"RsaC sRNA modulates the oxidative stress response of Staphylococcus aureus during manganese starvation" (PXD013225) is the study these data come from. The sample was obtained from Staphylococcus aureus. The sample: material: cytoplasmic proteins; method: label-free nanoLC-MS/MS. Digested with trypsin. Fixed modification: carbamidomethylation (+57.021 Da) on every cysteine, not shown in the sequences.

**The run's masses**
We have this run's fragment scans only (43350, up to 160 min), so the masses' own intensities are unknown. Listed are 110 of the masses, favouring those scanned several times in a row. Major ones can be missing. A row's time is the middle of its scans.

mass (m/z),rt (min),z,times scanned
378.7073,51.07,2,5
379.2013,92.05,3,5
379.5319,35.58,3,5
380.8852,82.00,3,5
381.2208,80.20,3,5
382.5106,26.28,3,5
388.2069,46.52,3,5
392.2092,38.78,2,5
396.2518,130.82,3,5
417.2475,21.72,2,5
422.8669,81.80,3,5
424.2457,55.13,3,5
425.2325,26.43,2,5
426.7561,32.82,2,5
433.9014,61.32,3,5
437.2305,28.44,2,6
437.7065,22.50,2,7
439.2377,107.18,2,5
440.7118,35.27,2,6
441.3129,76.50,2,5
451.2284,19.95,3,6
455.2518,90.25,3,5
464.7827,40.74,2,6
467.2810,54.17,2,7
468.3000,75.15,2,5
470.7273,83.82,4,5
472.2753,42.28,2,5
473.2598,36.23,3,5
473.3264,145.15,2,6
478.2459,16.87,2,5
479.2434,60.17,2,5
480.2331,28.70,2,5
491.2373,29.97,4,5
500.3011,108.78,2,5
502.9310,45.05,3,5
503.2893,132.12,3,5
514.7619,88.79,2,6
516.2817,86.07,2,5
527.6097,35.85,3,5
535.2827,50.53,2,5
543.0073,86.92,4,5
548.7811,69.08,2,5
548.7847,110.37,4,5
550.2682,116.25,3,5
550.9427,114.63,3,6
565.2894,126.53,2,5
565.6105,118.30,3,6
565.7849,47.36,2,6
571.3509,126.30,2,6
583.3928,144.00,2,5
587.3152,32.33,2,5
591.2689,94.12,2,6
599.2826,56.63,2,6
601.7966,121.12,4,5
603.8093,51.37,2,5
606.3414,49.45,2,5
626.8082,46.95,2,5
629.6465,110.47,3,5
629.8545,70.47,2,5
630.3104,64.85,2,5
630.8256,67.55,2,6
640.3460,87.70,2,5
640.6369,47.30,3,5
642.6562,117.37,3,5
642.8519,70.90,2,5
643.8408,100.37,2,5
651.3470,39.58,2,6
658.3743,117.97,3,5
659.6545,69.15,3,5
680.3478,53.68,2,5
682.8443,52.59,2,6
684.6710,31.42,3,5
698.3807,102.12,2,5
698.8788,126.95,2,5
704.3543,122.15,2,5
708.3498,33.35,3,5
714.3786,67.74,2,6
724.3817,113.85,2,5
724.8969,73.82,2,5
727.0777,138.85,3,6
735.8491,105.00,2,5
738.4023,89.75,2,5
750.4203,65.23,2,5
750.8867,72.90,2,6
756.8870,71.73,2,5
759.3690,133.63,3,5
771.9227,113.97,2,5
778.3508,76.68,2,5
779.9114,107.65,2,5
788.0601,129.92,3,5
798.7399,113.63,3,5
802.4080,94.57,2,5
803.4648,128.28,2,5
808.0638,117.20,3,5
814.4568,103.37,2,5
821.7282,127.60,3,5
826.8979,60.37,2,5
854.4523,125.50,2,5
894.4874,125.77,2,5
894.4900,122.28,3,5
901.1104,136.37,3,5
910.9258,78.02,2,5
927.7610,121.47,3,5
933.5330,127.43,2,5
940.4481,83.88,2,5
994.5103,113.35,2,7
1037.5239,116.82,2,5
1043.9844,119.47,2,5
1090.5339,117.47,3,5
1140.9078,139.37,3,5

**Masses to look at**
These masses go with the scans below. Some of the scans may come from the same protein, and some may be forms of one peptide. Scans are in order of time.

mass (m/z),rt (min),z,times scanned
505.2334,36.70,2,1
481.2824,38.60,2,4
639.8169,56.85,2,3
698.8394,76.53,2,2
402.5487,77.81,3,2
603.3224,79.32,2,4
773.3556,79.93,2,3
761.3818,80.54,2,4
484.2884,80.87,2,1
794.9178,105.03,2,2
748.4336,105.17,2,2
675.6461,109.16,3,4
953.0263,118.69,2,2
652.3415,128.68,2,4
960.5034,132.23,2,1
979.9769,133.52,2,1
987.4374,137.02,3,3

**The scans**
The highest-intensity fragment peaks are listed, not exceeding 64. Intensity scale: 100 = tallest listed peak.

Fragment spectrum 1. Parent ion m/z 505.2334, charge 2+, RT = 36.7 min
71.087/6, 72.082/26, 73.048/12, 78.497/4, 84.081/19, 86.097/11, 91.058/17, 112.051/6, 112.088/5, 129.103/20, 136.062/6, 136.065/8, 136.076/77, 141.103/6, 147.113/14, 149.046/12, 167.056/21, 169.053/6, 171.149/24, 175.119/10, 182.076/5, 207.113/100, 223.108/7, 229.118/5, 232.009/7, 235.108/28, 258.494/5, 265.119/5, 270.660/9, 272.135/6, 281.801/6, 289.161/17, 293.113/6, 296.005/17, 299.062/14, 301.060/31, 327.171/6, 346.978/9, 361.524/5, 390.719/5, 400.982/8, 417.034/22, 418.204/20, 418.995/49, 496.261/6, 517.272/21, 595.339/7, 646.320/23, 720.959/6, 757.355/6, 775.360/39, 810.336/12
Candidate: AYEEVENR - confident, 99%
Source protein: DUF3427 domain-containing protein (GAY54_09185, A0AB73JII1)
Explained peaks:
71.087/6 n/a, 72.082/26 imm V, 73.048/12 n/a, 78.497/4 n/a, 84.081/19 n/a, 86.097/11 n/a, 91.058/17 n/a, 112.051/6 n/a, 112.088/5 imm R-NH3, 129.103/20 n/a, 136.062/6 n/a, 136.065/8 n/a, 136.076/77 imm Y, 141.103/6 n/a, 147.113/14 n/a, 149.046/12 n/a, 167.056/21 n/a, 169.053/6 n/a, 171.149/24 n/a, 175.119/10 y(1), 182.076/5 n/a, 207.113/100 a(2), 223.108/7 n/a, 229.118/5 int EV, 232.009/7 n/a, 235.108/28 b(2), 258.494/5 n/a, 265.119/5 int YE-CO, 270.660/9 n/a, 272.135/6 y(2)-NH3, 281.801/6 n/a, 289.161/17 y(2), 293.113/6 int YE, 296.005/17 n/a, 299.062/14 n/a, 301.060/31 n/a, 327.171/6 n/a, 346.978/9 n/a, 361.524/5 n/a, 390.719/5 n/a, 400.982/8 n/a, 417.034/22 n/a, 418.204/20 y(3), 418.995/49 n/a, 496.261/6 n/a, 517.272/21 y(4), 595.339/7 n/a, 646.320/23 y(5), 720.959/6 n/a, 757.355/6 y(6)-H2O, 775.360/39 y(6), 810.336/12 n/a

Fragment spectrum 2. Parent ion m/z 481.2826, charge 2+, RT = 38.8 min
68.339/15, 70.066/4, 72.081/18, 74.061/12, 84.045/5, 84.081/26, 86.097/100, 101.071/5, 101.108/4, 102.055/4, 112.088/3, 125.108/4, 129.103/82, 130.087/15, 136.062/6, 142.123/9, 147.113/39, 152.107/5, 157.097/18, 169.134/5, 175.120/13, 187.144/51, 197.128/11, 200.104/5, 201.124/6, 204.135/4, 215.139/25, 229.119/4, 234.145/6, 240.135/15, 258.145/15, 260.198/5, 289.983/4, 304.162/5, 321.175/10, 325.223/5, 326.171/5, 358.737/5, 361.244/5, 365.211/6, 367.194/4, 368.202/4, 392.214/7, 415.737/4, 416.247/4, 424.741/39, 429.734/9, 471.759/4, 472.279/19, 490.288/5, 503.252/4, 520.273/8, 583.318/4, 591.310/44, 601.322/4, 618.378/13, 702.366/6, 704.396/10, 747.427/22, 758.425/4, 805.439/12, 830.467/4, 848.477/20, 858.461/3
Candidate: LTEKETLK - confident, 99%
Source protein: N5-carboxyaminoimidazole ribonucleotide synthase (purK, Q99V32)
Explained peaks:
68.339/15 n/a, 70.066/4 n/a, 72.081/18 n/a, 74.061/12 imm T, 84.045/5 imm E-H2O, 84.081/26 imm K-NH3, 86.097/100 imm L/I, 101.071/5 n/a, 101.108/4 imm K, 102.055/4 imm E, 112.088/3 n/a, 125.108/4 n/a, 129.103/82 y(1)-H2O, 130.087/15 y(1)-NH3, 136.062/6 n/a, 142.123/9 n/a, 147.113/39 y(1), 152.107/5 n/a, 157.097/18 n/a, 169.134/5 n/a, 175.120/13 n/a, 187.144/51 a(2), 197.128/11 b(2)-H2O, 200.104/5 n/a, 201.124/6 n/a, 204.135/4 n/a, 215.139/25 b(2), 229.119/4 n/a, 234.145/6 n/a, 240.135/15 n/a, 258.145/15 n/a, 260.198/5 y(2), 289.983/4 n/a, 304.162/5 n/a, 321.175/10 n/a, 325.223/5 n/a, 326.171/5 b(3)-H2O, 358.737/5 n/a, 361.244/5 y(3), 365.211/6 y(6)-H2O^2, 367.194/4 n/a, 368.202/4 n/a, 392.214/7 n/a, 415.737/4 y(7)-H2O^2, 416.247/4 n/a, 424.741/39 y(7)^2, 429.734/9 n/a, 471.759/4 n/a, 472.279/19 b(4), 490.288/5 y(4), 503.252/4 n/a, 520.273/8 n/a, 583.318/4 b(5)-H2O, 591.310/44 n/a, 601.322/4 b(5), 618.378/13 y(5), 702.366/6 b(6), 704.396/10 n/a, 747.427/22 y(6), 758.425/4 n/a, 805.439/12 n/a, 830.467/4 y(7)-H2O, 848.477/20 y(7), 858.461/3 n/a
Further peaks fit a co-eluting peptide: GVTLAQASSK/2 at m/z 481.27, with b(2) 157.097, y(2) 234.145, b(3) 258.145, y(3) 321.175, y(4) 392.214, y(5) 520.273, y(6) 591.310, y(7) 704.396, y(8) 805.439

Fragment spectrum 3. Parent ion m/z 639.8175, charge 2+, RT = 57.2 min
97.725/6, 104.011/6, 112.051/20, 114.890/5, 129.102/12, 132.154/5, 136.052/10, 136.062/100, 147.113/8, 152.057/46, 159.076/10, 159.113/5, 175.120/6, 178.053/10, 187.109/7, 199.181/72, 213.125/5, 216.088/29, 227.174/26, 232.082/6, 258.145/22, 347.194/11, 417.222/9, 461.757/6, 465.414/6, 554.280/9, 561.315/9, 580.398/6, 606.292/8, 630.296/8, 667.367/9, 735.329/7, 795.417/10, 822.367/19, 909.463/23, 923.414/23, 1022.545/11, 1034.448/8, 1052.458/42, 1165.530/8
Candidate: LIETSECVAEK - confident, 99%
Source protein: N5-carboxyaminoimidazole ribonucleotide synthase (purK, Q99V32)
Explained peaks:
97.725/6 n/a, 104.011/6 n/a, 112.051/20 n/a, 114.890/5 n/a, 129.102/12 y(1)-H2O, 132.154/5 n/a, 136.052/10 n/a, 136.062/100 n/a, 147.113/8 y(1), 152.057/46 n/a, 159.076/10 n/a, 159.113/5 n/a, 175.120/6 n/a, 178.053/10 n/a, 187.109/7 n/a, 199.181/72 a(2), 213.125/5 n/a, 216.088/29 n/a, 227.174/26 b(2), 232.082/6 n/a, 258.145/22 y(2)-H2O, 347.194/11 y(3), 417.222/9 n/a, 461.757/6 n/a, 465.414/6 n/a, 554.280/9 n/a, 561.315/9 n/a, 580.398/6 n/a, 606.292/8 y(5), 630.296/8 n/a, 667.367/9 n/a, 735.329/7 y(6), 795.417/10 n/a, 822.367/19 y(7), 909.463/23 n/a, 923.414/23 y(8), 1022.545/11 n/a, 1034.448/8 y(9)-H2O, 1052.458/42 y(9), 1165.530/8 y(10)
Further peaks fit a co-eluting peptide: SAVINQLHNQR/2 at m/z 640.35, with b(2) 159.076, y(1) 175.120, y(3) 417.222, y(4) 554.280, y(5) 667.367, y(6) 795.417, y(7) 909.463, y(8) 1022.545

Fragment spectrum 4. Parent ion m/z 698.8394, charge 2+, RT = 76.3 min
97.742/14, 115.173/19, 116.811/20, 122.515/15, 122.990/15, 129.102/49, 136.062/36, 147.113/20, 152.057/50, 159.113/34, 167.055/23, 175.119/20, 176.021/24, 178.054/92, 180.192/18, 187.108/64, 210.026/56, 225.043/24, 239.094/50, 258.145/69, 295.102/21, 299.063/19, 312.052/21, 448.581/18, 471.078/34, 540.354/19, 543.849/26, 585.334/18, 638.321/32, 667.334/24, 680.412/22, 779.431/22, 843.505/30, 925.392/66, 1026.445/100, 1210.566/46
Candidate: SVALTGDDSVNYR - confident, 99%
Source protein: DUF3427 domain-containing protein (GAY54_09185, A0AB73JII1)
Explained peaks:
97.742/14 n/a, 115.173/19 n/a, 116.811/20 n/a, 122.515/15 n/a, 122.990/15 n/a, 129.102/49 n/a, 136.062/36 n/a, 147.113/20 n/a, 152.057/50 n/a, 159.113/34 a(2), 167.055/23 n/a, 175.119/20 y(1), 176.021/24 n/a, 178.054/92 n/a, 180.192/18 n/a, 187.108/64 b(2), 210.026/56 n/a, 225.043/24 n/a, 239.094/50 n/a, 258.145/69 b(3), 295.102/21 n/a, 299.063/19 n/a, 312.052/21 n/a, 448.581/18 n/a, 471.078/34 n/a, 540.354/19 n/a, 543.849/26 n/a, 585.334/18 n/a, 638.321/32 y(5), 667.334/24 n/a, 680.412/22 n/a, 779.431/22 n/a, 843.505/30 n/a, 925.392/66 y(8), 1026.445/100 y(9), 1210.566/46 y(11)

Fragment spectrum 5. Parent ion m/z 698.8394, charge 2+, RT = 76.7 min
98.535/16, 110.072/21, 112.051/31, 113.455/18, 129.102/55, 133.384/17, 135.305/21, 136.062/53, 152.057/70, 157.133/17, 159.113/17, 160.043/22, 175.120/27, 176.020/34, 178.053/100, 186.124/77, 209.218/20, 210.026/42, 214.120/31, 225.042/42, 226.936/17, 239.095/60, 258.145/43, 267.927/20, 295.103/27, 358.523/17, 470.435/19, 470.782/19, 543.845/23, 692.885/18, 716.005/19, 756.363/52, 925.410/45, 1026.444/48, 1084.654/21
Same precursor as scan 4 and at about the same time. Recurring here: that scan's b(3), y(1), y(8) and y(9).
Candidate: SVALTGDDSVNYR - probable, 90%
Source protein: DUF3427 domain-containing protein (GAY54_09185, A0AB73JII1)
Explained peaks:
98.535/16 n/a, 110.072/21 n/a, 112.051/31 n/a, 113.455/18 n/a, 129.102/55 n/a, 133.384/17 n/a, 135.305/21 n/a, 136.062/53 n/a, 152.057/70 n/a, 157.133/17 n/a, 159.113/17 a(2), 160.043/22 n/a, 175.120/27 y(1), 176.020/34 n/a, 178.053/100 n/a, 186.124/77 n/a, 209.218/20 n/a, 210.026/42 n/a, 214.120/31 n/a, 225.042/42 n/a, 226.936/17 n/a, 239.095/60 n/a, 258.145/43 b(3), 267.927/20 n/a, 295.103/27 n/a, 358.523/17 n/a, 470.435/19 n/a, 470.782/19 n/a, 543.845/23 n/a, 692.885/18 n/a, 716.005/19 n/a, 756.363/52 n/a, 925.410/45 y(8), 1026.444/48 y(9), 1084.654/21 n/a

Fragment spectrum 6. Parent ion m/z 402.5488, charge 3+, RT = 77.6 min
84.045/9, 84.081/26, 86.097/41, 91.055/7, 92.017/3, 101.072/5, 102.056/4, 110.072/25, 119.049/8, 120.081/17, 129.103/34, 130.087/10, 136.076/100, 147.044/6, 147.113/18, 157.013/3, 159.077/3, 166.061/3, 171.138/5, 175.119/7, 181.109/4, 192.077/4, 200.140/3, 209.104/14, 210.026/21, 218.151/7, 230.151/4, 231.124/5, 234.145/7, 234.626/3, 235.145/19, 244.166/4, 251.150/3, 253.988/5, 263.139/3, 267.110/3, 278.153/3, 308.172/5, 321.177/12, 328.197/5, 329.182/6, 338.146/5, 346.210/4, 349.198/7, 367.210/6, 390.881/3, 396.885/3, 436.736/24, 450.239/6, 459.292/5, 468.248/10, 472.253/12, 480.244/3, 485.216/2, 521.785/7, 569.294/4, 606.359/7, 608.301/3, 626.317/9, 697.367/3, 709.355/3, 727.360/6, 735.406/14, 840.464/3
Candidate: YVAHEFIQAK - confident, 99%
Source protein: N5-carboxyaminoimidazole ribonucleotide synthase (purK, Q99V32)
Explained peaks:
84.045/9 imm E-H2O, 84.081/26 imm K-NH3, 86.097/41 imm L/I, 91.055/7 n/a, 92.017/3 n/a, 101.072/5 imm Q, 102.056/4 imm E, 110.072/25 imm H, 119.049/8 n/a, 120.081/17 imm F, 129.103/34 y(1)-H2O, 130.087/10 y(1)-NH3, 136.076/100 imm Y, 147.044/6 n/a, 147.113/18 y(1), 157.013/3 n/a, 159.077/3 n/a, 166.061/3 n/a, 171.138/5 n/a, 175.119/7 n/a, 181.109/4 int AH-CO, 192.077/4 n/a, 200.140/3 y(2)-H2O, 209.104/14 int AH, 210.026/21 n/a, 218.151/7 y(2), 230.151/4 y(4)^2, 231.124/5 n/a, 234.145/7 n/a, 234.626/3 n/a, 235.145/19 a(2), 244.166/4 n/a, 251.150/3 n/a, 253.988/5 n/a, 263.139/3 b(2), 267.110/3 int HE, 278.153/3 n/a, 308.172/5 int VAH, 321.177/12 n/a, 328.197/5 y(3)-H2O, 329.182/6 y(3)-NH3, 338.146/5 int AHE, 346.210/4 y(3), 349.198/7 n/a, 367.210/6 n/a, 390.881/3 n/a, 396.885/3 n/a, 436.736/24 y(7)^2, 450.239/6 n/a, 459.292/5 y(4), 468.248/10 n/a, 472.253/12 y(8)^2, 480.244/3 n/a, 485.216/2 int AHEF, 521.785/7 y(9)^2, 569.294/4 n/a, 606.359/7 y(5), 608.301/3 n/a, 626.317/9 n/a, 697.367/3 n/a, 709.355/3 n/a, 727.360/6 n/a, 735.406/14 y(6), 840.464/3 n/a

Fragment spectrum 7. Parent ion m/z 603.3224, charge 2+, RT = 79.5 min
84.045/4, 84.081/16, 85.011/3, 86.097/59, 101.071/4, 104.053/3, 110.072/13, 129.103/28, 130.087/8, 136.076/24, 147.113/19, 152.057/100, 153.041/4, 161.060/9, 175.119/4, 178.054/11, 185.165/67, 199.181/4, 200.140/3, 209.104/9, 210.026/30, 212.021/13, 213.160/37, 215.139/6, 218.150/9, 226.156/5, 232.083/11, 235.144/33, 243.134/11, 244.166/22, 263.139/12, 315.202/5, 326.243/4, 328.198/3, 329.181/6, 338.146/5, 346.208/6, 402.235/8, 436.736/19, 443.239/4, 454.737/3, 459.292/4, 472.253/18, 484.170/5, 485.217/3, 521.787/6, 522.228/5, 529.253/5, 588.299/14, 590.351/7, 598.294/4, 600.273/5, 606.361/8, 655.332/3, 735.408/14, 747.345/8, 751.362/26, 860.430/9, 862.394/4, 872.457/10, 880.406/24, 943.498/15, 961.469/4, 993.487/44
The same neutral mass as scan 6, at another charge, but 2 min later. Shared peaks include scan 6's y(2), y(3), y(4), y(5), y(6), y(7)^2, y(8)^2 and y(9)^2.
Candidate: YVAHEFIQAK - confident, 99%
Source protein: N5-carboxyaminoimidazole ribonucleotide synthase (purK, Q99V32)
Explained peaks:
84.045/4 imm E-H2O, 84.081/16 imm K-NH3, 85.011/3 n/a, 86.097/59 imm L/I, 101.071/4 imm Q, 104.053/3 n/a, 110.072/13 imm H, 129.103/28 y(1)-H2O, 130.087/8 y(1)-NH3, 136.076/24 imm Y, 147.113/19 y(1), 152.057/100 n/a, 153.041/4 n/a, 161.060/9 n/a, 175.119/4 n/a, 178.054/11 n/a, 185.165/67 n/a, 199.181/4 n/a, 200.140/3 y(2)-H2O, 209.104/9 n/a, 210.026/30 n/a, 212.021/13 n/a, 213.160/37 n/a, 215.139/6 n/a, 218.150/9 y(2), 226.156/5 n/a, 232.083/11 n/a, 235.144/33 a(2), 243.134/11 n/a, 244.166/22 n/a, 263.139/12 b(2), 315.202/5 n/a, 326.243/4 n/a, 328.198/3 y(3)-H2O, 329.181/6 y(3)-NH3, 338.146/5 int AHE, 346.208/6 y(3), 402.235/8 n/a, 436.736/19 y(7)^2, 443.239/4 n/a, 454.737/3 n/a, 459.292/4 y(4), 472.253/18 y(8)^2, 484.170/5 n/a, 485.217/3 int AHEF, 521.787/6 y(9)^2, 522.228/5 n/a, 529.253/5 n/a, 588.299/14 n/a, 590.351/7 n/a, 598.294/4 n/a, 600.273/5 b(5), 606.361/8 y(5), 655.332/3 n/a, 735.408/14 y(6), 747.345/8 b(6), 751.362/26 n/a, 860.430/9 b(7), 862.394/4 n/a, 872.457/10 y(7), 880.406/24 n/a, 943.498/15 y(8), 961.469/4 n/a, 993.487/44 n/a

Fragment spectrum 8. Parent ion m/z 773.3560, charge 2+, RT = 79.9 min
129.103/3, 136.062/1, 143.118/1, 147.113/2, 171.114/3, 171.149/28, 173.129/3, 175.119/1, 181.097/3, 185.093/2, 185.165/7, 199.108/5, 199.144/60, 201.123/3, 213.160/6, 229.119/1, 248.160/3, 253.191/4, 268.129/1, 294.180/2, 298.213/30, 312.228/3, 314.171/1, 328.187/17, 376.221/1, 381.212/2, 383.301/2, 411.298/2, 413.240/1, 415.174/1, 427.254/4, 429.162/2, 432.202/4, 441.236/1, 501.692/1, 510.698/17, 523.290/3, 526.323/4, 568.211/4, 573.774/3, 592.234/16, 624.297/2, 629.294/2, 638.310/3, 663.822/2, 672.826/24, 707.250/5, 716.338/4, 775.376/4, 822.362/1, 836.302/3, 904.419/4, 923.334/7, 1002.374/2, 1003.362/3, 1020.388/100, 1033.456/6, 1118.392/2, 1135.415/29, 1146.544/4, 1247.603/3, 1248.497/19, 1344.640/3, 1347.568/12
Candidate: VVVLDPSEDCPCR - confident, 99%
Source protein: N5-carboxyaminoimidazole ribonucleotide synthase (purK, Q99V32)
Explained peaks:
129.103/3 n/a, 136.062/1 n/a, 143.118/1 n/a, 147.113/2 n/a, 171.114/3 n/a, 171.149/28 a(2), 173.129/3 n/a, 175.119/1 y(1), 181.097/3 n/a, 185.093/2 int PS, 185.165/7 int VL-CO, 199.108/5 n/a, 199.144/60 b(2), 201.123/3 n/a, 213.160/6 int VL, 229.119/1 int LD, 248.160/3 n/a, 253.191/4 n/a, 268.129/1 n/a, 294.180/2 n/a, 298.213/30 b(3), 312.228/3 int VVL, 314.171/1 n/a, 328.187/17 int VLD, 376.221/1 n/a, 381.212/2 n/a, 383.301/2 a(4), 411.298/2 b(4), 413.240/1 n/a, 415.174/1 y(3)-NH3, 427.254/4 int VVLD, 429.162/2 int DPSE, 432.202/4 y(3), 441.236/1 n/a, 501.692/1 y(8)-H2O^2, 510.698/17 y(8)^2, 523.290/3 n/a, 526.323/4 b(5), 568.211/4 y(9)^2, 573.774/3 n/a, 592.234/16 y(4), 624.297/2 n/a, 629.294/2 n/a, 638.310/3 n/a, 663.822/2 n/a, 672.826/24 n/a, 707.250/5 n/a, 716.338/4 n/a, 775.376/4 n/a, 822.362/1 n/a, 836.302/3 y(6), 904.419/4 n/a, 923.334/7 y(7), 1002.374/2 y(8)-H2O, 1003.362/3 y(8)-NH3, 1020.388/100 y(8), 1033.456/6 n/a, 1118.392/2 y(9)-NH3, 1135.415/29 y(9), 1146.544/4 n/a, 1247.603/3 n/a, 1248.497/19 y(10), 1344.640/3 n/a, 1347.568/12 y(11)
Further peaks fit a co-eluting peptide: LSPTIEEHDFQTK/2 at m/z 772.88, with y(1) 147.113, b(2) 201.123, y(2) 248.160, y(3) 376.221, y(4) 523.290, y(5) 638.310, y(6) 775.376, y(7) 904.419, y(8) 1033.456, y(9) 1146.544, y(11) 1344.640

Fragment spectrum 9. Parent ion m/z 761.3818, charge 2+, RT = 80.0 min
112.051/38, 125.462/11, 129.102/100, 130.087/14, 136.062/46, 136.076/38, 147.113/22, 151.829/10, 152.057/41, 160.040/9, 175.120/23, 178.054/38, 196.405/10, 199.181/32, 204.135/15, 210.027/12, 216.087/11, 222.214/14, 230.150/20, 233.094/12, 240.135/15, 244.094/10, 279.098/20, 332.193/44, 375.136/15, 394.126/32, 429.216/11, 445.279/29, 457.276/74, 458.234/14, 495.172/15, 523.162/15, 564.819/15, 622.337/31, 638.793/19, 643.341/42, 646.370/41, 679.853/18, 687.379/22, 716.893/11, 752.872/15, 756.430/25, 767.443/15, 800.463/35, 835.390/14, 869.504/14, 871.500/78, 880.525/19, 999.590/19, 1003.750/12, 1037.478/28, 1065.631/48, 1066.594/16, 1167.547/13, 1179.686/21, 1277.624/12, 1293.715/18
Candidate: YDDEKALNQLGQK - confident, 99%
Source protein: N5-carboxyaminoimidazole ribonucleotide synthase (purK, Q99V32)
Explained peaks:
112.051/38 n/a, 125.462/11 n/a, 129.102/100 y(1)-H2O, 130.087/14 y(1)-NH3, 136.062/46 n/a, 136.076/38 imm Y, 147.113/22 y(1), 151.829/10 n/a, 152.057/41 n/a, 160.040/9 n/a, 175.120/23 n/a, 178.054/38 n/a, 196.405/10 n/a, 199.181/32 n/a, 204.135/15 n/a, 210.027/12 n/a, 216.087/11 n/a, 222.214/14 n/a, 230.150/20 n/a, 233.094/12 n/a, 240.135/15 n/a, 244.094/10 n/a, 279.098/20 b(2), 332.193/44 y(3), 375.136/15 n/a, 394.126/32 b(3), 429.216/11 n/a, 445.279/29 y(4), 457.276/74 n/a, 458.234/14 n/a, 495.172/15 a(4), 523.162/15 b(4), 564.819/15 y(10)^2, 622.337/31 y(11)^2, 638.793/19 n/a, 643.341/42 n/a, 646.370/41 n/a, 679.853/18 y(12)^2, 687.379/22 y(6), 716.893/11 n/a, 752.872/15 precursor-NH3^2, 756.430/25 n/a, 767.443/15 n/a, 800.463/35 y(7), 835.390/14 b(7), 869.504/14 n/a, 871.500/78 y(8), 880.525/19 n/a, 999.590/19 y(9), 1003.750/12 n/a, 1037.478/28 n/a, 1065.631/48 n/a, 1066.594/16 n/a, 1167.547/13 n/a, 1179.686/21 n/a, 1277.624/12 n/a, 1293.715/18 n/a
Further peaks fit a co-eluting peptide: TKNNPVLIGEPGVGK/2 at m/z 761.93, with y(2) 204.135, b(2) 230.150, y(5) 457.276, b(4) 458.234, y(7) 643.341, y(8) 756.430, b(7) 767.443, y(9) 869.504, b(8) 880.525, y(11) 1065.631, b(10) 1066.594, y(13) 1293.715

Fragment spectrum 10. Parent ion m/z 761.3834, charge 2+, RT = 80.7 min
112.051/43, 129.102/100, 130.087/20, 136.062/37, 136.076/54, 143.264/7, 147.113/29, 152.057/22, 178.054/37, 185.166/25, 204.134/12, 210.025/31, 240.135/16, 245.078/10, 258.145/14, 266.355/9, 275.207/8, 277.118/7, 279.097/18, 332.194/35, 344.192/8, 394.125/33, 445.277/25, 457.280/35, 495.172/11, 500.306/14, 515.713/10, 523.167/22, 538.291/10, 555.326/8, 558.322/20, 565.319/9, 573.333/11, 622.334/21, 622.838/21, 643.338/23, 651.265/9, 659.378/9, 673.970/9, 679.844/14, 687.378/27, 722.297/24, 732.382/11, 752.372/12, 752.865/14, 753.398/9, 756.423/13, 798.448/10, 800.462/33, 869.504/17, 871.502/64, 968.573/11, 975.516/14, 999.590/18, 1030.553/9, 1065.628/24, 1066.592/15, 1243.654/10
The same precursor as scan 9. Recurring here: that scan's y(3), y(4), y(6), y(7), y(8), y(9), y(11)^2 and y(12)^2.
Candidate: YDDEKALNQLGQK - confident, 99%
Source protein: N5-carboxyaminoimidazole ribonucleotide synthase (purK, Q99V32)
Explained peaks:
112.051/43 n/a, 129.102/100 y(1)-H2O, 130.087/20 y(1)-NH3, 136.062/37 n/a, 136.076/54 imm Y, 143.264/7 n/a, 147.113/29 y(1), 152.057/22 n/a, 178.054/37 n/a, 185.166/25 n/a, 204.134/12 n/a, 210.025/31 n/a, 240.135/16 n/a, 245.078/10 int DE, 258.145/14 y(2)-NH3, 266.355/9 n/a, 275.207/8 n/a, 277.118/7 n/a, 279.097/18 b(2), 332.194/35 y(3), 344.192/8 y(6)^2, 394.125/33 b(3), 445.277/25 y(4), 457.280/35 n/a, 495.172/11 a(4), 500.306/14 y(9)^2, 515.713/10 n/a, 523.167/22 b(4), 538.291/10 n/a, 555.326/8 n/a, 558.322/20 n/a, 565.319/9 n/a, 573.333/11 y(5), 622.334/21 y(11)^2, 622.838/21 y(11)^2 13C, 643.338/23 n/a, 651.265/9 b(5), 659.378/9 n/a, 673.970/9 n/a, 679.844/14 y(12)^2, 687.378/27 y(6), 722.297/24 b(6), 732.382/11 n/a, 752.372/12 precursor-H2O^2, 752.865/14 precursor-NH3^2, 753.398/9 n/a, 756.423/13 n/a, 798.448/10 n/a, 800.462/33 y(7), 869.504/17 n/a, 871.502/64 y(8), 968.573/11 n/a, 975.516/14 n/a, 999.590/18 y(9), 1030.553/9 n/a, 1065.628/24 n/a, 1066.592/15 n/a, 1243.654/10 y(11)
Further peaks fit a co-eluting peptide: TKNNPVLIGEPGVGK/2 at m/z 761.93, with y(2) 204.134, y(5) 457.280, y(7) 643.338, y(8) 756.423, y(9) 869.504, y(10) 968.573, y(11) 1065.628, b(10) 1066.592

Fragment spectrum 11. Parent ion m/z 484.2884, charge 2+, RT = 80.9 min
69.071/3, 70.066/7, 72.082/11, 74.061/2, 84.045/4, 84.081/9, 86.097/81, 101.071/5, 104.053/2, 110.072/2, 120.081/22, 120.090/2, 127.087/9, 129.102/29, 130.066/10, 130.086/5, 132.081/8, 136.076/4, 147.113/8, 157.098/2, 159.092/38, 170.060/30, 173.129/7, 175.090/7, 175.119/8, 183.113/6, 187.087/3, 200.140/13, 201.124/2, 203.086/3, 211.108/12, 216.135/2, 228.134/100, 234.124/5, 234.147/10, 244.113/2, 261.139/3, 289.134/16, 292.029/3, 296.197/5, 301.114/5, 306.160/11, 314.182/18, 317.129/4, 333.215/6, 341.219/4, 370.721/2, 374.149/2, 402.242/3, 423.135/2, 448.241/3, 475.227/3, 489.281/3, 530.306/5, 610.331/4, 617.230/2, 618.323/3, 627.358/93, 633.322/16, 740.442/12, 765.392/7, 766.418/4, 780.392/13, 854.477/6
Candidate: INIPQNLR - confident, 99%
Source protein: Transcriptional regulator MraZ (mraZ, O07319)
Explained peaks:
69.071/3 n/a, 70.066/7 imm P, 72.082/11 n/a, 74.061/2 n/a, 84.045/4 imm Q-NH3, 84.081/9 n/a, 86.097/81 imm L/I, 101.071/5 imm Q, 104.053/2 n/a, 110.072/2 n/a, 120.081/22 n/a, 120.090/2 n/a, 127.087/9 n/a, 129.102/29 n/a, 130.066/10 n/a, 130.086/5 n/a, 132.081/8 n/a, 136.076/4 n/a, 147.113/8 n/a, 157.098/2 n/a, 159.092/38 n/a, 170.060/30 n/a, 173.129/7 n/a, 175.090/7 n/a, 175.119/8 y(1), 183.113/6 n/a, 187.087/3 n/a, 200.140/13 a(2), 201.124/2 n/a, 203.086/3 n/a, 211.108/12 b(2)-NH3, 216.135/2 n/a, 228.134/100 b(2), 234.124/5 n/a, 234.147/10 n/a, 244.113/2 n/a, 261.139/3 n/a, 289.134/16 n/a, 292.029/3 n/a, 296.197/5 n/a, 301.114/5 n/a, 306.160/11 n/a, 314.182/18 y(5)^2, 317.129/4 n/a, 333.215/6 n/a, 341.219/4 b(3), 370.721/2 y(6)^2, 374.149/2 n/a, 402.242/3 y(3), 423.135/2 n/a, 448.241/3 n/a, 475.227/3 n/a, 489.281/3 n/a, 530.306/5 y(4), 610.331/4 y(5)-NH3, 617.230/2 n/a, 618.323/3 n/a, 627.358/93 y(5), 633.322/16 n/a, 740.442/12 y(6), 765.392/7 n/a, 766.418/4 n/a, 780.392/13 n/a, 854.477/6 y(7)
Further peaks fit a co-eluting peptide: WFGQDVSK/2 at m/z 483.74, with y(1) 147.113, y(2) 234.147, y(3) 333.215, y(4) 448.241, y(6) 633.322, y(7) 780.392

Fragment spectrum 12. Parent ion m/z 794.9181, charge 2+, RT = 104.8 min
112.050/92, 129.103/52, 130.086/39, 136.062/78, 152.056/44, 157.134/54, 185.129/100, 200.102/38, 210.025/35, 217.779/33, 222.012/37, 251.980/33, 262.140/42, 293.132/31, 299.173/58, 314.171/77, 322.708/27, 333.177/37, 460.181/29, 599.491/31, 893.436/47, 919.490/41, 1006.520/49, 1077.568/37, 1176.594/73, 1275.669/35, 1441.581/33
Candidate: LAEVEQTQMLLADK - possible, 45% or LAEVEQTQMLIADK - possible, 45%
The I/L forms fit the peaks equally well.
Source protein: DUF3427 domain-containing protein (GAY54_09185, A0AB73JII1)
Explained peaks for the leading candidate:
112.050/92 n/a, 129.103/52 y(1)-H2O, 130.086/39 y(1)-NH3, 136.062/78 n/a, 152.056/44 n/a, 157.134/54 a(2), 185.129/100 b(2), 200.102/38 n/a, 210.025/35 n/a, 217.779/33 n/a, 222.012/37 n/a, 251.980/33 n/a, 262.140/42 y(2), 293.132/31 n/a, 299.173/58 n/a, 314.171/77 b(3), 322.708/27 n/a, 333.177/37 y(3), 460.181/29 n/a, 599.491/31 n/a, 893.436/47 n/a, 919.490/41 y(8), 1006.520/49 n/a, 1077.568/37 n/a, 1176.594/73 y(10), 1275.669/35 y(11), 1441.581/33 n/a

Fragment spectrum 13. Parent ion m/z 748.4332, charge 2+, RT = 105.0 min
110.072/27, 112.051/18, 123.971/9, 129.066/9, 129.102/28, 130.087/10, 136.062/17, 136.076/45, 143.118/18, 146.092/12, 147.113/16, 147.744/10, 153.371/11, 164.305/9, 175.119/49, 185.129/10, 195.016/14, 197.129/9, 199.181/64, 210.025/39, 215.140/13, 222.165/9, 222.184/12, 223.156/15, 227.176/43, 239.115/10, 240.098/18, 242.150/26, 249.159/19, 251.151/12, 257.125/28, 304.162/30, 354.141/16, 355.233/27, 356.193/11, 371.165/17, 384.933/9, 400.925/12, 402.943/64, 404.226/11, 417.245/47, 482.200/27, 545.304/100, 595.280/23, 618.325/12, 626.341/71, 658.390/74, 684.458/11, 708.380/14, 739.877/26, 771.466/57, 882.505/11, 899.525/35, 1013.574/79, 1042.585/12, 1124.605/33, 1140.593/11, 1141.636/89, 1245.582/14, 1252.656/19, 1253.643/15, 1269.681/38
Candidate: LLQQNQLIQLER - confident, 99%
Source protein: Gluconate operon transcriptional repressor (ydfH, A0A8G2I0I0)
Explained peaks:
110.072/27 n/a, 112.051/18 n/a, 123.971/9 n/a, 129.066/9 n/a, 129.102/28 n/a, 130.087/10 n/a, 136.062/17 n/a, 136.076/45 n/a, 143.118/18 n/a, 146.092/12 n/a, 147.113/16 n/a, 147.744/10 n/a, 153.371/11 n/a, 164.305/9 n/a, 175.119/49 y(1), 185.129/10 n/a, 195.016/14 n/a, 197.129/9 n/a, 199.181/64 a(2), 210.025/39 n/a, 215.140/13 n/a, 222.165/9 n/a, 222.184/12 n/a, 223.156/15 n/a, 227.176/43 b(2), 239.115/10 n/a, 240.098/18 n/a, 242.150/26 int LQ, 249.159/19 n/a, 251.151/12 n/a, 257.125/28 int QQ, 304.162/30 y(2), 354.141/16 n/a, 355.233/27 b(3), 356.193/11 int NQL, 371.165/17 int QQN, 384.933/9 n/a, 400.925/12 n/a, 402.943/64 n/a, 404.226/11 n/a, 417.245/47 y(3), 482.200/27 n/a, 545.304/100 y(4), 595.280/23 n/a, 618.325/12 n/a, 626.341/71 y(10)-H2O^2, 658.390/74 y(5), 684.458/11 n/a, 708.380/14 b(6)-NH3, 739.877/26 n/a, 771.466/57 y(6), 882.505/11 y(7)-NH3, 899.525/35 y(7), 1013.574/79 y(8), 1042.585/12 n/a, 1124.605/33 y(9)-NH3, 1140.593/11 n/a, 1141.636/89 y(9), 1245.582/14 n/a, 1252.656/19 y(10)-NH3, 1253.643/15 n/a, 1269.681/38 y(10)

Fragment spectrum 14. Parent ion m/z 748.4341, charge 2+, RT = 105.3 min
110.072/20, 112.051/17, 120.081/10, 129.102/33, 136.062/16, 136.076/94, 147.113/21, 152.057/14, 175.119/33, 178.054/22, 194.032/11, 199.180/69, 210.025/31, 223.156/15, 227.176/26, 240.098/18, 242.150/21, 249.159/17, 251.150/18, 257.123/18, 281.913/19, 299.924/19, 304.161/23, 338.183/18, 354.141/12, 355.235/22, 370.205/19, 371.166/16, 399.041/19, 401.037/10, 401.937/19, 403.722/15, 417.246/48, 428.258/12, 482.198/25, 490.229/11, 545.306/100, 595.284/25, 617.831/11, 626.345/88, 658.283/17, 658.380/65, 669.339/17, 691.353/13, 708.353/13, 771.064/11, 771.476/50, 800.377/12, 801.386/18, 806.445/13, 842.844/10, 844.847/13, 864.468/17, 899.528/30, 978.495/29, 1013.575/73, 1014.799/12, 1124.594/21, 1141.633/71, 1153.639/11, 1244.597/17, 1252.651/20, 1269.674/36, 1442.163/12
Same precursor as scan 13 and at about the same time. Shared peaks include that scan's y(3), y(4), y(5), y(6), y(7), y(8), y(9) and y(10).
Candidate: LLQQNQLIQLER - confident, 99%
Source protein: Gluconate operon transcriptional repressor (ydfH, A0A8G2I0I0)
Explained peaks:
110.072/20 n/a, 112.051/17 n/a, 120.081/10 n/a, 129.102/33 n/a, 136.062/16 n/a, 136.076/94 n/a, 147.113/21 n/a, 152.057/14 n/a, 175.119/33 y(1), 178.054/22 n/a, 194.032/11 n/a, 199.180/69 a(2), 210.025/31 n/a, 223.156/15 n/a, 227.176/26 b(2), 240.098/18 n/a, 242.150/21 int LQ, 249.159/17 n/a, 251.150/18 n/a, 257.123/18 int QQ, 281.913/19 n/a, 299.924/19 n/a, 304.161/23 y(2), 338.183/18 n/a, 354.141/12 n/a, 355.235/22 b(3), 370.205/19 n/a, 371.166/16 int QQN, 399.041/19 n/a, 401.037/10 n/a, 401.937/19 n/a, 403.722/15 n/a, 417.246/48 y(3), 428.258/12 n/a, 482.198/25 n/a, 490.229/11 n/a, 545.306/100 y(4), 595.284/25 n/a, 617.831/11 n/a, 626.345/88 y(10)-H2O^2, 658.283/17 n/a, 658.380/65 y(5), 669.339/17 n/a, 691.353/13 n/a, 708.353/13 n/a, 771.064/11 n/a, 771.476/50 y(6), 800.377/12 n/a, 801.386/18 n/a, 806.445/13 n/a, 842.844/10 n/a, 844.847/13 n/a, 864.468/17 n/a, 899.528/30 y(7), 978.495/29 n/a, 1013.575/73 y(8), 1014.799/12 n/a, 1124.594/21 y(9)-NH3, 1141.633/71 y(9), 1153.639/11 n/a, 1244.597/17 n/a, 1252.651/20 y(10)-NH3, 1269.674/36 y(10), 1442.163/12 n/a
Further peaks fit a co-eluting peptide: VTHISMMYNDANGPTYQAVK/3 at m/z 747.35, with y(1) 147.113, b(3) 338.183, b(6) 669.339, b(7) 800.377, y(7) 806.445

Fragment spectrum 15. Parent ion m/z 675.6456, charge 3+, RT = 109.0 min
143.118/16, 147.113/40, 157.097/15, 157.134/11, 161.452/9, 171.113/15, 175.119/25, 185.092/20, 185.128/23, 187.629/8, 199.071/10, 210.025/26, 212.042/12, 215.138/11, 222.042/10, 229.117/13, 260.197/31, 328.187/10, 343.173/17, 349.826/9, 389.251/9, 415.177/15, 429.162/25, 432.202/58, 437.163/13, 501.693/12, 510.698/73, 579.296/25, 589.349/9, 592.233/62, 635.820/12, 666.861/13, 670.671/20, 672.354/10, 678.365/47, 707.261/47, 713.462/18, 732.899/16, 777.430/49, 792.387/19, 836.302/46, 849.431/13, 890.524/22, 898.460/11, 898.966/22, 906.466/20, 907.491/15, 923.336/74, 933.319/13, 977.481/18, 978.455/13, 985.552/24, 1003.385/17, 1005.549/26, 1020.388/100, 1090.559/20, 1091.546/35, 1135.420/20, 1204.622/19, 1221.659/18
Relative to scan 8, this peptide measures about 479.22 Da heavier. The peaks in common include scan 8's y(1), y(3), y(4), y(6), y(7), y(8), y(8)^2 and y(9). Moved by the same mass: scan 8's b(2) to 678.365 (b(6) here), b(3) to 777.430 (b(7) here), b(4) to 890.524 (b(8) here), b(5) to 1005.549 (b(9) here).
Candidate: MGYKVVVLDPSEDCPCR - confident, 99%
Source protein: N5-carboxyaminoimidazole ribonucleotide synthase (purK, Q99V32)
Explained peaks:
143.118/16 n/a, 147.113/40 n/a, 157.097/15 int PS-CO, 157.134/11 n/a, 161.452/9 n/a, 171.113/15 n/a, 175.119/25 y(1), 185.092/20 int PS, 185.128/23 n/a, 187.629/8 n/a, 199.071/10 n/a, 210.025/26 n/a, 212.042/12 n/a, 215.138/11 n/a, 222.042/10 n/a, 229.117/13 int LD, 260.197/31 n/a, 328.187/10 int VLD, 343.173/17 n/a, 349.826/9 n/a, 389.251/9 n/a, 415.177/15 y(3)-NH3, 429.162/25 int DPSE, 432.202/58 y(3), 437.163/13 n/a, 501.693/12 y(8)-H2O^2, 510.698/73 y(8)^2, 579.296/25 b(5), 589.349/9 n/a, 592.233/62 y(4), 635.820/12 n/a, 666.861/13 n/a, 670.671/20 n/a, 672.354/10 n/a, 678.365/47 b(6), 707.261/47 y(5), 713.462/18 n/a, 732.899/16 n/a, 777.430/49 b(7), 792.387/19 n/a, 836.302/46 y(6), 849.431/13 n/a, 890.524/22 b(8), 898.460/11 n/a, 898.966/22 n/a, 906.466/20 n/a, 907.491/15 n/a, 923.336/74 y(7), 933.319/13 n/a, 977.481/18 n/a, 978.455/13 n/a, 985.552/24 n/a, 1003.385/17 n/a, 1005.549/26 b(9), 1020.388/100 y(8), 1090.559/20 n/a, 1091.546/35 n/a, 1135.420/20 y(9), 1204.622/19 n/a, 1221.659/18 n/a

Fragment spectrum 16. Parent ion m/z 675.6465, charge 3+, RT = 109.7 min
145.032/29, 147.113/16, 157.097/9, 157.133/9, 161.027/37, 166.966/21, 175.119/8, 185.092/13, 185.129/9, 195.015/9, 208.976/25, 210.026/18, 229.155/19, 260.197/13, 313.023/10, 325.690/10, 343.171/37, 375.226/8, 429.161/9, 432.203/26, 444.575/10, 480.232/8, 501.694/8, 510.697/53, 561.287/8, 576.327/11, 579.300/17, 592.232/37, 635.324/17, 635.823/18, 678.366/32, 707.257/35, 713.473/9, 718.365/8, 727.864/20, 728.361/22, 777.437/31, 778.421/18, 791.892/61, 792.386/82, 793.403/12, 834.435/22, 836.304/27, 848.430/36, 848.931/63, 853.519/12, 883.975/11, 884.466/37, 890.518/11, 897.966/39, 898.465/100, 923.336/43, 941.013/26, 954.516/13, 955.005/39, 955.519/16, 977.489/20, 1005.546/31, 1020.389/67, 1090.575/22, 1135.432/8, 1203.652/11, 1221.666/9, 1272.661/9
Same precursor as scan 15. Shared peaks include that scan's y(1), y(3), y(4), y(5), y(6), y(7), y(8) and y(8)^2.
Candidate: MGYKVVVLDPSEDCPCR - confident, 99%
Source protein: N5-carboxyaminoimidazole ribonucleotide synthase (purK, Q99V32)
Explained peaks:
145.032/29 n/a, 147.113/16 n/a, 157.097/9 n/a, 157.133/9 n/a, 161.027/37 n/a, 166.966/21 n/a, 175.119/8 y(1), 185.092/13 n/a, 185.129/9 n/a, 195.015/9 n/a, 208.976/25 n/a, 210.026/18 n/a, 229.155/19 n/a, 260.197/13 n/a, 313.023/10 n/a, 325.690/10 n/a, 343.171/37 n/a, 375.226/8 n/a, 429.161/9 int DPSE, 432.203/26 y(3), 444.575/10 n/a, 480.232/8 b(4), 501.694/8 y(8)-H2O^2, 510.697/53 y(8)^2, 561.287/8 b(5)-H2O, 576.327/11 n/a, 579.300/17 b(5), 592.232/37 y(4), 635.324/17 n/a, 635.823/18 n/a, 678.366/32 b(6), 707.257/35 y(5), 713.473/9 n/a, 718.365/8 n/a, 727.864/20 n/a, 728.361/22 n/a, 777.437/31 b(7), 778.421/18 n/a, 791.892/61 n/a, 792.386/82 n/a, 793.403/12 n/a, 834.435/22 n/a, 836.304/27 y(6), 848.430/36 n/a, 848.931/63 n/a, 853.519/12 n/a, 883.975/11 n/a, 884.466/37 n/a, 890.518/11 b(8), 897.966/39 n/a, 898.465/100 n/a, 923.336/43 y(7), 941.013/26 n/a, 954.516/13 n/a, 955.005/39 n/a, 955.519/16 n/a, 977.489/20 n/a, 1005.546/31 b(9), 1020.389/67 y(8), 1090.575/22 n/a, 1135.432/8 n/a, 1203.652/11 n/a, 1221.666/9 n/a, 1272.661/9 n/a

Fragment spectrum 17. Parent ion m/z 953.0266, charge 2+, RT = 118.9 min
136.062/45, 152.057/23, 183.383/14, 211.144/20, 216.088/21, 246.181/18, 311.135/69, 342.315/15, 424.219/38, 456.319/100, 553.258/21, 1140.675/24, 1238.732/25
Candidate: (-17.03)-QQALENVNDKLNVPLVK - probable, 90%
Source protein: asparaginase (D7S40_03125, A0A641ABJ4)
Explained peaks:
136.062/45 n/a, 152.057/23 n/a, 183.383/14 n/a, 211.144/20 int PL, 216.088/21 n/a, 246.181/18 y(2), 311.135/69 b(3), 342.315/15 n/a, 424.219/38 b(4), 456.319/100 y(4), 553.258/21 b(5), 1140.675/24 n/a, 1238.732/25 y(11)

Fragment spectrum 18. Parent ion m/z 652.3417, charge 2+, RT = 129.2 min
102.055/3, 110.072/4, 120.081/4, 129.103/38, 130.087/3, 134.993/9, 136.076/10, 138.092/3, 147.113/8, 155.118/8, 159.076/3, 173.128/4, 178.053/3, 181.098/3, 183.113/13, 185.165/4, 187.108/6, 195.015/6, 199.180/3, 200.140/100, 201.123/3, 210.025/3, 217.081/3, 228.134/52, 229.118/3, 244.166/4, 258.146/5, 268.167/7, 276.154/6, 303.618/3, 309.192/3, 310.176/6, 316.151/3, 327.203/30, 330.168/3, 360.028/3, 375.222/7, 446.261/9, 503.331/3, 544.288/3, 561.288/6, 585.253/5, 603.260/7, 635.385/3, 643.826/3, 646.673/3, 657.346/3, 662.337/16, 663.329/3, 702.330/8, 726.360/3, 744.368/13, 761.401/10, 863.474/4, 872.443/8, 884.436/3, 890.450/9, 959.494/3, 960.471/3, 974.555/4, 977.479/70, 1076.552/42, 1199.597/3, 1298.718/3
Candidate: NLVSEVTDAVEK - confident, 99%
Source protein: Probable tautomerase SAV1363 (SAV1363, P67526)
Explained peaks:
102.055/3 imm E, 110.072/4 n/a, 120.081/4 n/a, 129.103/38 y(1)-H2O, 130.087/3 y(1)-NH3, 134.993/9 n/a, 136.076/10 n/a, 138.092/3 n/a, 147.113/8 y(1), 155.118/8 n/a, 159.076/3 n/a, 173.128/4 int VT-CO, 178.053/3 n/a, 181.098/3 n/a, 183.113/13 int VT-H2O, 185.165/4 n/a, 187.108/6 int VS, 195.015/6 n/a, 199.180/3 n/a, 200.140/100 a(2), 201.123/3 int VT, 210.025/3 n/a, 217.081/3 int SE, 228.134/52 b(2), 229.118/3 int EV, 244.166/4 n/a, 258.146/5 y(2)-H2O, 268.167/7 n/a, 276.154/6 y(2), 303.618/3 n/a, 309.192/3 b(3)-H2O, 310.176/6 b(3)-NH3, 316.151/3 int VSE, 327.203/30 b(3), 330.168/3 int EVT, 360.028/3 n/a, 375.222/7 y(3), 446.261/9 y(4), 503.331/3 n/a, 544.288/3 n/a, 561.288/6 y(5), 585.253/5 n/a, 603.260/7 n/a, 635.385/3 n/a, 643.826/3 precursor-NH3^2, 646.673/3 n/a, 657.346/3 n/a, 662.337/16 y(6), 663.329/3 n/a, 702.330/8 n/a, 726.360/3 b(7)-NH3, 744.368/13 n/a, 761.401/10 y(7), 863.474/4 n/a, 872.443/8 y(8)-H2O, 884.436/3 n/a, 890.450/9 y(8), 959.494/3 n/a, 960.471/3 n/a, 974.555/4 n/a, 977.479/70 y(9), 1076.552/42 y(10), 1199.597/3 n/a, 1298.718/3 n/a

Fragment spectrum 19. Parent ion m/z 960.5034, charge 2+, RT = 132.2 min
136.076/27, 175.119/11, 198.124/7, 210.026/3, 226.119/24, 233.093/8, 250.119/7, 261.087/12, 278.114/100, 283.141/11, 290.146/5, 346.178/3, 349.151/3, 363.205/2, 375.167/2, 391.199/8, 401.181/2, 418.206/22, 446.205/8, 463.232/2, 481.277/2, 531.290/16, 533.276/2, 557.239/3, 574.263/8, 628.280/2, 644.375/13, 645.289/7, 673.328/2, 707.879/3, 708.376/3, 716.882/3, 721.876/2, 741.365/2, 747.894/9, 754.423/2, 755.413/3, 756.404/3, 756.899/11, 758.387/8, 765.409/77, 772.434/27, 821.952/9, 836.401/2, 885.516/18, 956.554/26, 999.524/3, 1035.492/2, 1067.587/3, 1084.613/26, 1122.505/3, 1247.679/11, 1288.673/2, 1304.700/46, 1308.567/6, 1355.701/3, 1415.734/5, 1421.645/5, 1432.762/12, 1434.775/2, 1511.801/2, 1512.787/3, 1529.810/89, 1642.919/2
Candidate: YNIPQGYQAIQLLQDR - confident, 99%
Source protein: N5-carboxyaminoimidazole ribonucleotide synthase (purK, Q99V32)
Explained peaks:
136.076/27 imm Y, 175.119/11 y(1), 198.124/7 int PQ-CO, 210.026/3 n/a, 226.119/24 int PQ, 233.093/8 n/a, 250.119/7 a(2), 261.087/12 b(2)-NH3, 278.114/100 b(2), 283.141/11 int PQG, 290.146/5 y(2), 346.178/3 n/a, 349.151/3 int QGY, 363.205/2 a(3), 375.167/2 n/a, 391.199/8 b(3), 401.181/2 y(3)-NH3, 418.206/22 y(3), 446.205/8 int PQGY, 463.232/2 n/a, 481.277/2 n/a, 531.290/16 y(4), 533.276/2 n/a, 557.239/3 n/a, 574.263/8 int PQGYQ, 628.280/2 n/a, 644.375/13 y(5), 645.289/7 n/a, 673.328/2 b(6), 707.879/3 y(12)-H2O^2, 708.376/3 y(12)-NH3^2, 716.882/3 y(12)^2, 721.876/2 n/a, 741.365/2 n/a, 747.894/9 n/a, 754.423/2 y(6)-H2O, 755.413/3 y(6)-NH3, 756.404/3 y(13)-H2O^2, 756.899/11 y(13)-NH3^2, 758.387/8 n/a, 765.409/77 y(13)^2, 772.434/27 y(6), 821.952/9 y(14)^2, 836.401/2 b(7), 885.516/18 y(7), 956.554/26 y(8), 999.524/3 n/a, 1035.492/2 b(9), 1067.587/3 y(9)-NH3, 1084.613/26 y(9), 1122.505/3 n/a, 1247.679/11 y(10), 1288.673/2 n/a, 1304.700/46 y(11), 1308.567/6 n/a, 1355.701/3 n/a, 1415.734/5 y(12)-NH3, 1421.645/5 n/a, 1432.762/12 y(12), 1434.775/2 n/a, 1511.801/2 y(13)-H2O, 1512.787/3 y(13)-NH3, 1529.810/89 y(13), 1642.919/2 n/a

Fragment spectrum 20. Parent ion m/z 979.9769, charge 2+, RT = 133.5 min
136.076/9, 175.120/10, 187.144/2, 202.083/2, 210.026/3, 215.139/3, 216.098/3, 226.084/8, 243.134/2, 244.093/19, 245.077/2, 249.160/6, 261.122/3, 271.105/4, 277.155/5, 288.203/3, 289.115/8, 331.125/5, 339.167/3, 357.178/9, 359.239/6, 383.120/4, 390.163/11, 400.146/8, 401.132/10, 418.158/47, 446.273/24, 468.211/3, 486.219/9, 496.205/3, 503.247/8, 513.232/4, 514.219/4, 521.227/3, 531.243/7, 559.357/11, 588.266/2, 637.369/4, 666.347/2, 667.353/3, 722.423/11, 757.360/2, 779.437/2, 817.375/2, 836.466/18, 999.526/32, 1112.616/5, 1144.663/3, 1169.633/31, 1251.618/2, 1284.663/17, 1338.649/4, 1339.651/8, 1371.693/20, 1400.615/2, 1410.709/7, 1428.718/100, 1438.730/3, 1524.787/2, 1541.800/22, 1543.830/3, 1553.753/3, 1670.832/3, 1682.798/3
Candidate: SSNEIGSDGLYNYISAIR - confident, 99%
Source protein: asparaginase (D7S40_03125, A0A641ABJ4)
Explained peaks:
136.076/9 imm Y, 175.120/10 y(1), 187.144/2 n/a, 202.083/2 int SN, 210.026/3 n/a, 215.139/3 int EI-CO, 216.098/3 int NE-CO, 226.084/8 int NE-H2O, 243.134/2 int EI, 244.093/19 int NE, 245.077/2 n/a, 249.160/6 n/a, 261.122/3 a(3), 271.105/4 b(3)-H2O, 277.155/5 n/a, 288.203/3 y(2), 289.115/8 b(3), 331.125/5 int SNE, 339.167/3 int NEI-H2O, 357.178/9 int NEI, 359.239/6 y(3), 383.120/4 n/a, 390.163/11 a(4), 400.146/8 b(4)-H2O, 401.132/10 b(4)-NH3, 418.158/47 b(4), 446.273/24 y(4), 468.211/3 n/a, 486.219/9 n/a, 496.205/3 n/a, 503.247/8 a(5), 513.232/4 b(5)-H2O, 514.219/4 b(5)-NH3, 521.227/3 n/a, 531.243/7 b(5), 559.357/11 y(5), 588.266/2 b(6), 637.369/4 n/a, 666.347/2 n/a, 667.353/3 n/a, 722.423/11 y(6), 757.360/2 n/a, 779.437/2 n/a, 817.375/2 n/a, 836.466/18 y(7), 999.526/32 y(8), 1112.616/5 y(9), 1144.663/3 n/a, 1169.633/31 y(10), 1251.618/2 n/a, 1284.663/17 y(11), 1338.649/4 n/a, 1339.651/8 n/a, 1371.693/20 y(12), 1400.615/2 n/a, 1410.709/7 y(13)-H2O, 1428.718/100 y(13), 1438.730/3 n/a, 1524.787/2 y(14)-NH3, 1541.800/22 y(14), 1543.830/3 n/a, 1553.753/3 n/a, 1670.832/3 y(15), 1682.798/3 n/a
Further peaks fit a co-eluting peptide: YLEDVSDEDIINYEIK/2 at m/z 979.47, with b(2) 277.155, b(4) 521.227, y(5) 666.347, y(6) 779.437, y(10) 1251.618, y(11) 1338.649

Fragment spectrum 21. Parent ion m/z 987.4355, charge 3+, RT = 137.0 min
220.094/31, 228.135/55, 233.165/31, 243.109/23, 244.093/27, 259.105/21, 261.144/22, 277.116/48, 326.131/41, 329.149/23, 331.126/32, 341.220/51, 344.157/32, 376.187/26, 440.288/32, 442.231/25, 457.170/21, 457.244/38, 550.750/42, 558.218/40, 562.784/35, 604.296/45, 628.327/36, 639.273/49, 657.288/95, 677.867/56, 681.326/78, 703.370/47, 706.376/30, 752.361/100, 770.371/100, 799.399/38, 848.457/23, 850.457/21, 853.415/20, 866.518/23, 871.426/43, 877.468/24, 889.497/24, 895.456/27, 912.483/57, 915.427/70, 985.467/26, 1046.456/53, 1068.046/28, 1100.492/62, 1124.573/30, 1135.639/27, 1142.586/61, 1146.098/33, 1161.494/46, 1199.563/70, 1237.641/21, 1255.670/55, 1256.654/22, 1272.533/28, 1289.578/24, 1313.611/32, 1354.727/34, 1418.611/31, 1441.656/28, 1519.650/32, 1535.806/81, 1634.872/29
Candidate: MGHMTVLTNDVNQTEQDMYAKFEGSN - confident, 99%
Source protein: N5-carboxyaminoimidazole ribonucleotide synthase (purK, Q99V32)
Explained peaks:
220.094/31 y(2), 228.135/55 n/a, 233.165/31 n/a, 243.109/23 int NQ, 244.093/27 int QD, 259.105/21 y(3)-H2O, 261.144/22 n/a, 277.116/48 y(3), 326.131/41 b(3), 329.149/23 b(6)^2, 331.126/32 int TND, 341.220/51 n/a, 344.157/32 int NQT, 376.187/26 n/a, 440.288/32 n/a, 442.231/25 n/a, 457.170/21 b(4), 457.244/38 n/a, 550.750/42 b(10)^2, 558.218/40 b(5), 562.784/35 n/a, 604.296/45 n/a, 628.327/36 n/a, 639.273/49 b(6)-H2O, 657.288/95 b(6), 677.867/56 n/a, 681.326/78 y(6), 703.370/47 n/a, 706.376/30 n/a, 752.361/100 y(7), 770.371/100 b(7), 799.399/38 n/a, 848.457/23 n/a, 850.457/21 n/a, 853.415/20 b(8)-H2O, 866.518/23 n/a, 871.426/43 b(8), 877.468/24 n/a, 889.497/24 n/a, 895.456/27 n/a, 912.483/57 n/a, 915.427/70 y(8), 985.467/26 b(9), 1046.456/53 y(9), 1068.046/28 n/a, 1100.492/62 b(10), 1124.573/30 n/a, 1135.639/27 n/a, 1142.586/61 n/a, 1146.098/33 n/a, 1161.494/46 y(10), 1199.563/70 b(11), 1237.641/21 n/a, 1255.670/55 n/a, 1256.654/22 n/a, 1272.533/28 y(11)-NH3, 1289.578/24 n/a, 1313.611/32 b(12), 1354.727/34 n/a, 1418.611/31 y(12), 1441.656/28 b(13), 1519.650/32 y(13), 1535.806/81 n/a, 1634.872/29 n/a

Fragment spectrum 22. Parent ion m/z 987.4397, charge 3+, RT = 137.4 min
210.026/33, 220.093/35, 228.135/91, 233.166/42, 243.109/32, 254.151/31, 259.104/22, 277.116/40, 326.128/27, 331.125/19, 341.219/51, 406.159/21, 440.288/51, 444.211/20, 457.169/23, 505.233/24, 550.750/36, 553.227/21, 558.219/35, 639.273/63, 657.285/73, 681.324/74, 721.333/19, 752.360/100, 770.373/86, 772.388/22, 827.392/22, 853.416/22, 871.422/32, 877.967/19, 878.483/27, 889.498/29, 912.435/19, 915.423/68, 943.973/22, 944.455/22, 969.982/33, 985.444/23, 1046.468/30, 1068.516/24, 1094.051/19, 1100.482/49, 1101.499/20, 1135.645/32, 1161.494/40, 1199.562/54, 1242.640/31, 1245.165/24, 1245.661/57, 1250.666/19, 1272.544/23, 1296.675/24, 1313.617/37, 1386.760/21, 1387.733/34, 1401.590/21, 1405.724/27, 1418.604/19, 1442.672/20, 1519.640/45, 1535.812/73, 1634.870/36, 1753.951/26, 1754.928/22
Same precursor as scan 21 and at about the same time. The peaks in common include scan 21's y(3), y(6), y(7), y(8), y(9), y(10), y(12) and y(13).
Candidate: MGHMTVLTNDVNQTEQDMYAKFEGSN - probable, 90%
Source protein: N5-carboxyaminoimidazole ribonucleotide synthase (purK, Q99V32)
Explained peaks:
210.026/33 n/a, 220.093/35 y(2), 228.135/91 n/a, 233.166/42 n/a, 243.109/32 int NQ, 254.151/31 n/a, 259.104/22 y(3)-H2O, 277.116/40 y(3), 326.128/27 b(3), 331.125/19 int TND, 341.219/51 n/a, 406.159/21 y(4), 440.288/51 n/a, 444.211/20 int LTND, 457.169/23 b(4), 505.233/24 n/a, 550.750/36 b(10)^2, 553.227/21 y(5), 558.219/35 b(5), 639.273/63 b(6)-H2O, 657.285/73 b(6), 681.324/74 y(6), 721.333/19 b(13)^2, 752.360/100 y(7), 770.373/86 b(7), 772.388/22 n/a, 827.392/22 n/a, 853.416/22 b(8)-H2O, 871.422/32 b(8), 877.967/19 n/a, 878.483/27 n/a, 889.498/29 n/a, 912.435/19 n/a, 915.423/68 y(8), 943.973/22 n/a, 944.455/22 n/a, 969.982/33 n/a, 985.444/23 n/a, 1046.468/30 y(9), 1068.516/24 n/a, 1094.051/19 n/a, 1100.482/49 b(10), 1101.499/20 n/a, 1135.645/32 n/a, 1161.494/40 y(10), 1199.562/54 b(11), 1242.640/31 n/a, 1245.165/24 n/a, 1245.661/57 n/a, 1250.666/19 n/a, 1272.544/23 n/a, 1296.675/24 n/a, 1313.617/37 b(12), 1386.760/21 n/a, 1387.733/34 n/a, 1401.590/21 n/a, 1405.724/27 n/a, 1418.604/19 y(12), 1442.672/20 n/a, 1519.640/45 y(13), 1535.812/73 n/a, 1634.870/36 n/a, 1753.951/26 n/a, 1754.928/22 n/a

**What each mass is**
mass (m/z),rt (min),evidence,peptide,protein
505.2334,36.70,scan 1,AYEEVENR,DUF3427 domain-containing protein (A0AB73JII1)
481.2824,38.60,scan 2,LTEKETLK,purK
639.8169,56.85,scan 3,LIETSECVAEK,purK
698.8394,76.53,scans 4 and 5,SVALTGDDSVNYR,DUF3427 domain-containing protein (A0AB73JII1)
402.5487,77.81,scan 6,YVAHEFIQAK,purK
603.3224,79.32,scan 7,YVAHEFIQAK,purK
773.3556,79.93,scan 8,VVVLDPSEDCPCR,purK
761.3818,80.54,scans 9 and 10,YDDEKALNQLGQK,purK
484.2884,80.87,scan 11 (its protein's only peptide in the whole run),INIPQNLR,mraZ (rests on one peptide)
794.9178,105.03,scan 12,LAEVEQTQMLLADK (I or L uncertain),DUF3427 domain-containing protein (A0AB73JII1)
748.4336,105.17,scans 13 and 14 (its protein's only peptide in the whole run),LLQQNQLIQLER,ydfH (rests on one peptide)
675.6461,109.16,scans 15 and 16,MGYKVVVLDPSEDCPCR,purK
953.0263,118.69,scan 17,(-17.03)-QQALENVNDKLNVPLVK,asparaginase (A0A641ABJ4)
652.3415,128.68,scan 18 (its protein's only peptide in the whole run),NLVSEVTDAVEK,SAV1363 (rests on one peptide)
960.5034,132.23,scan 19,YNIPQGYQAIQLLQDR,purK
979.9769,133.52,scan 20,SSNEIGSDGLYNYISAIR,asparaginase (A0A641ABJ4)
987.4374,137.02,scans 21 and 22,MGHMTVLTNDVNQTEQDMYAKFEGSN,purK

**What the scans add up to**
- Scans 1, 4, 5 and 12: 3 peptides of DUF3427 domain-containing protein (GAY54_09185, A0AB73JII1). These scans cover residues 201-214, 478-490 and 626-633 of its 953 residues.
- Scans 2, 3, 6, 7, 8, 9, 10, 15, 16, 19, 21 and 22: 8 peptides of N5-carboxyaminoimidazole ribonucleotide synthase (purK, Q99V32). These scans cover residues 31-70, 93-116, 174-184 and 349-374 of its 374 residues.
- Scans 17 and 20: 2 peptides of asparaginase (D7S40_03125, A0A641ABJ4). These scans cover residues 115-132 and 194-210 of its 322 residues.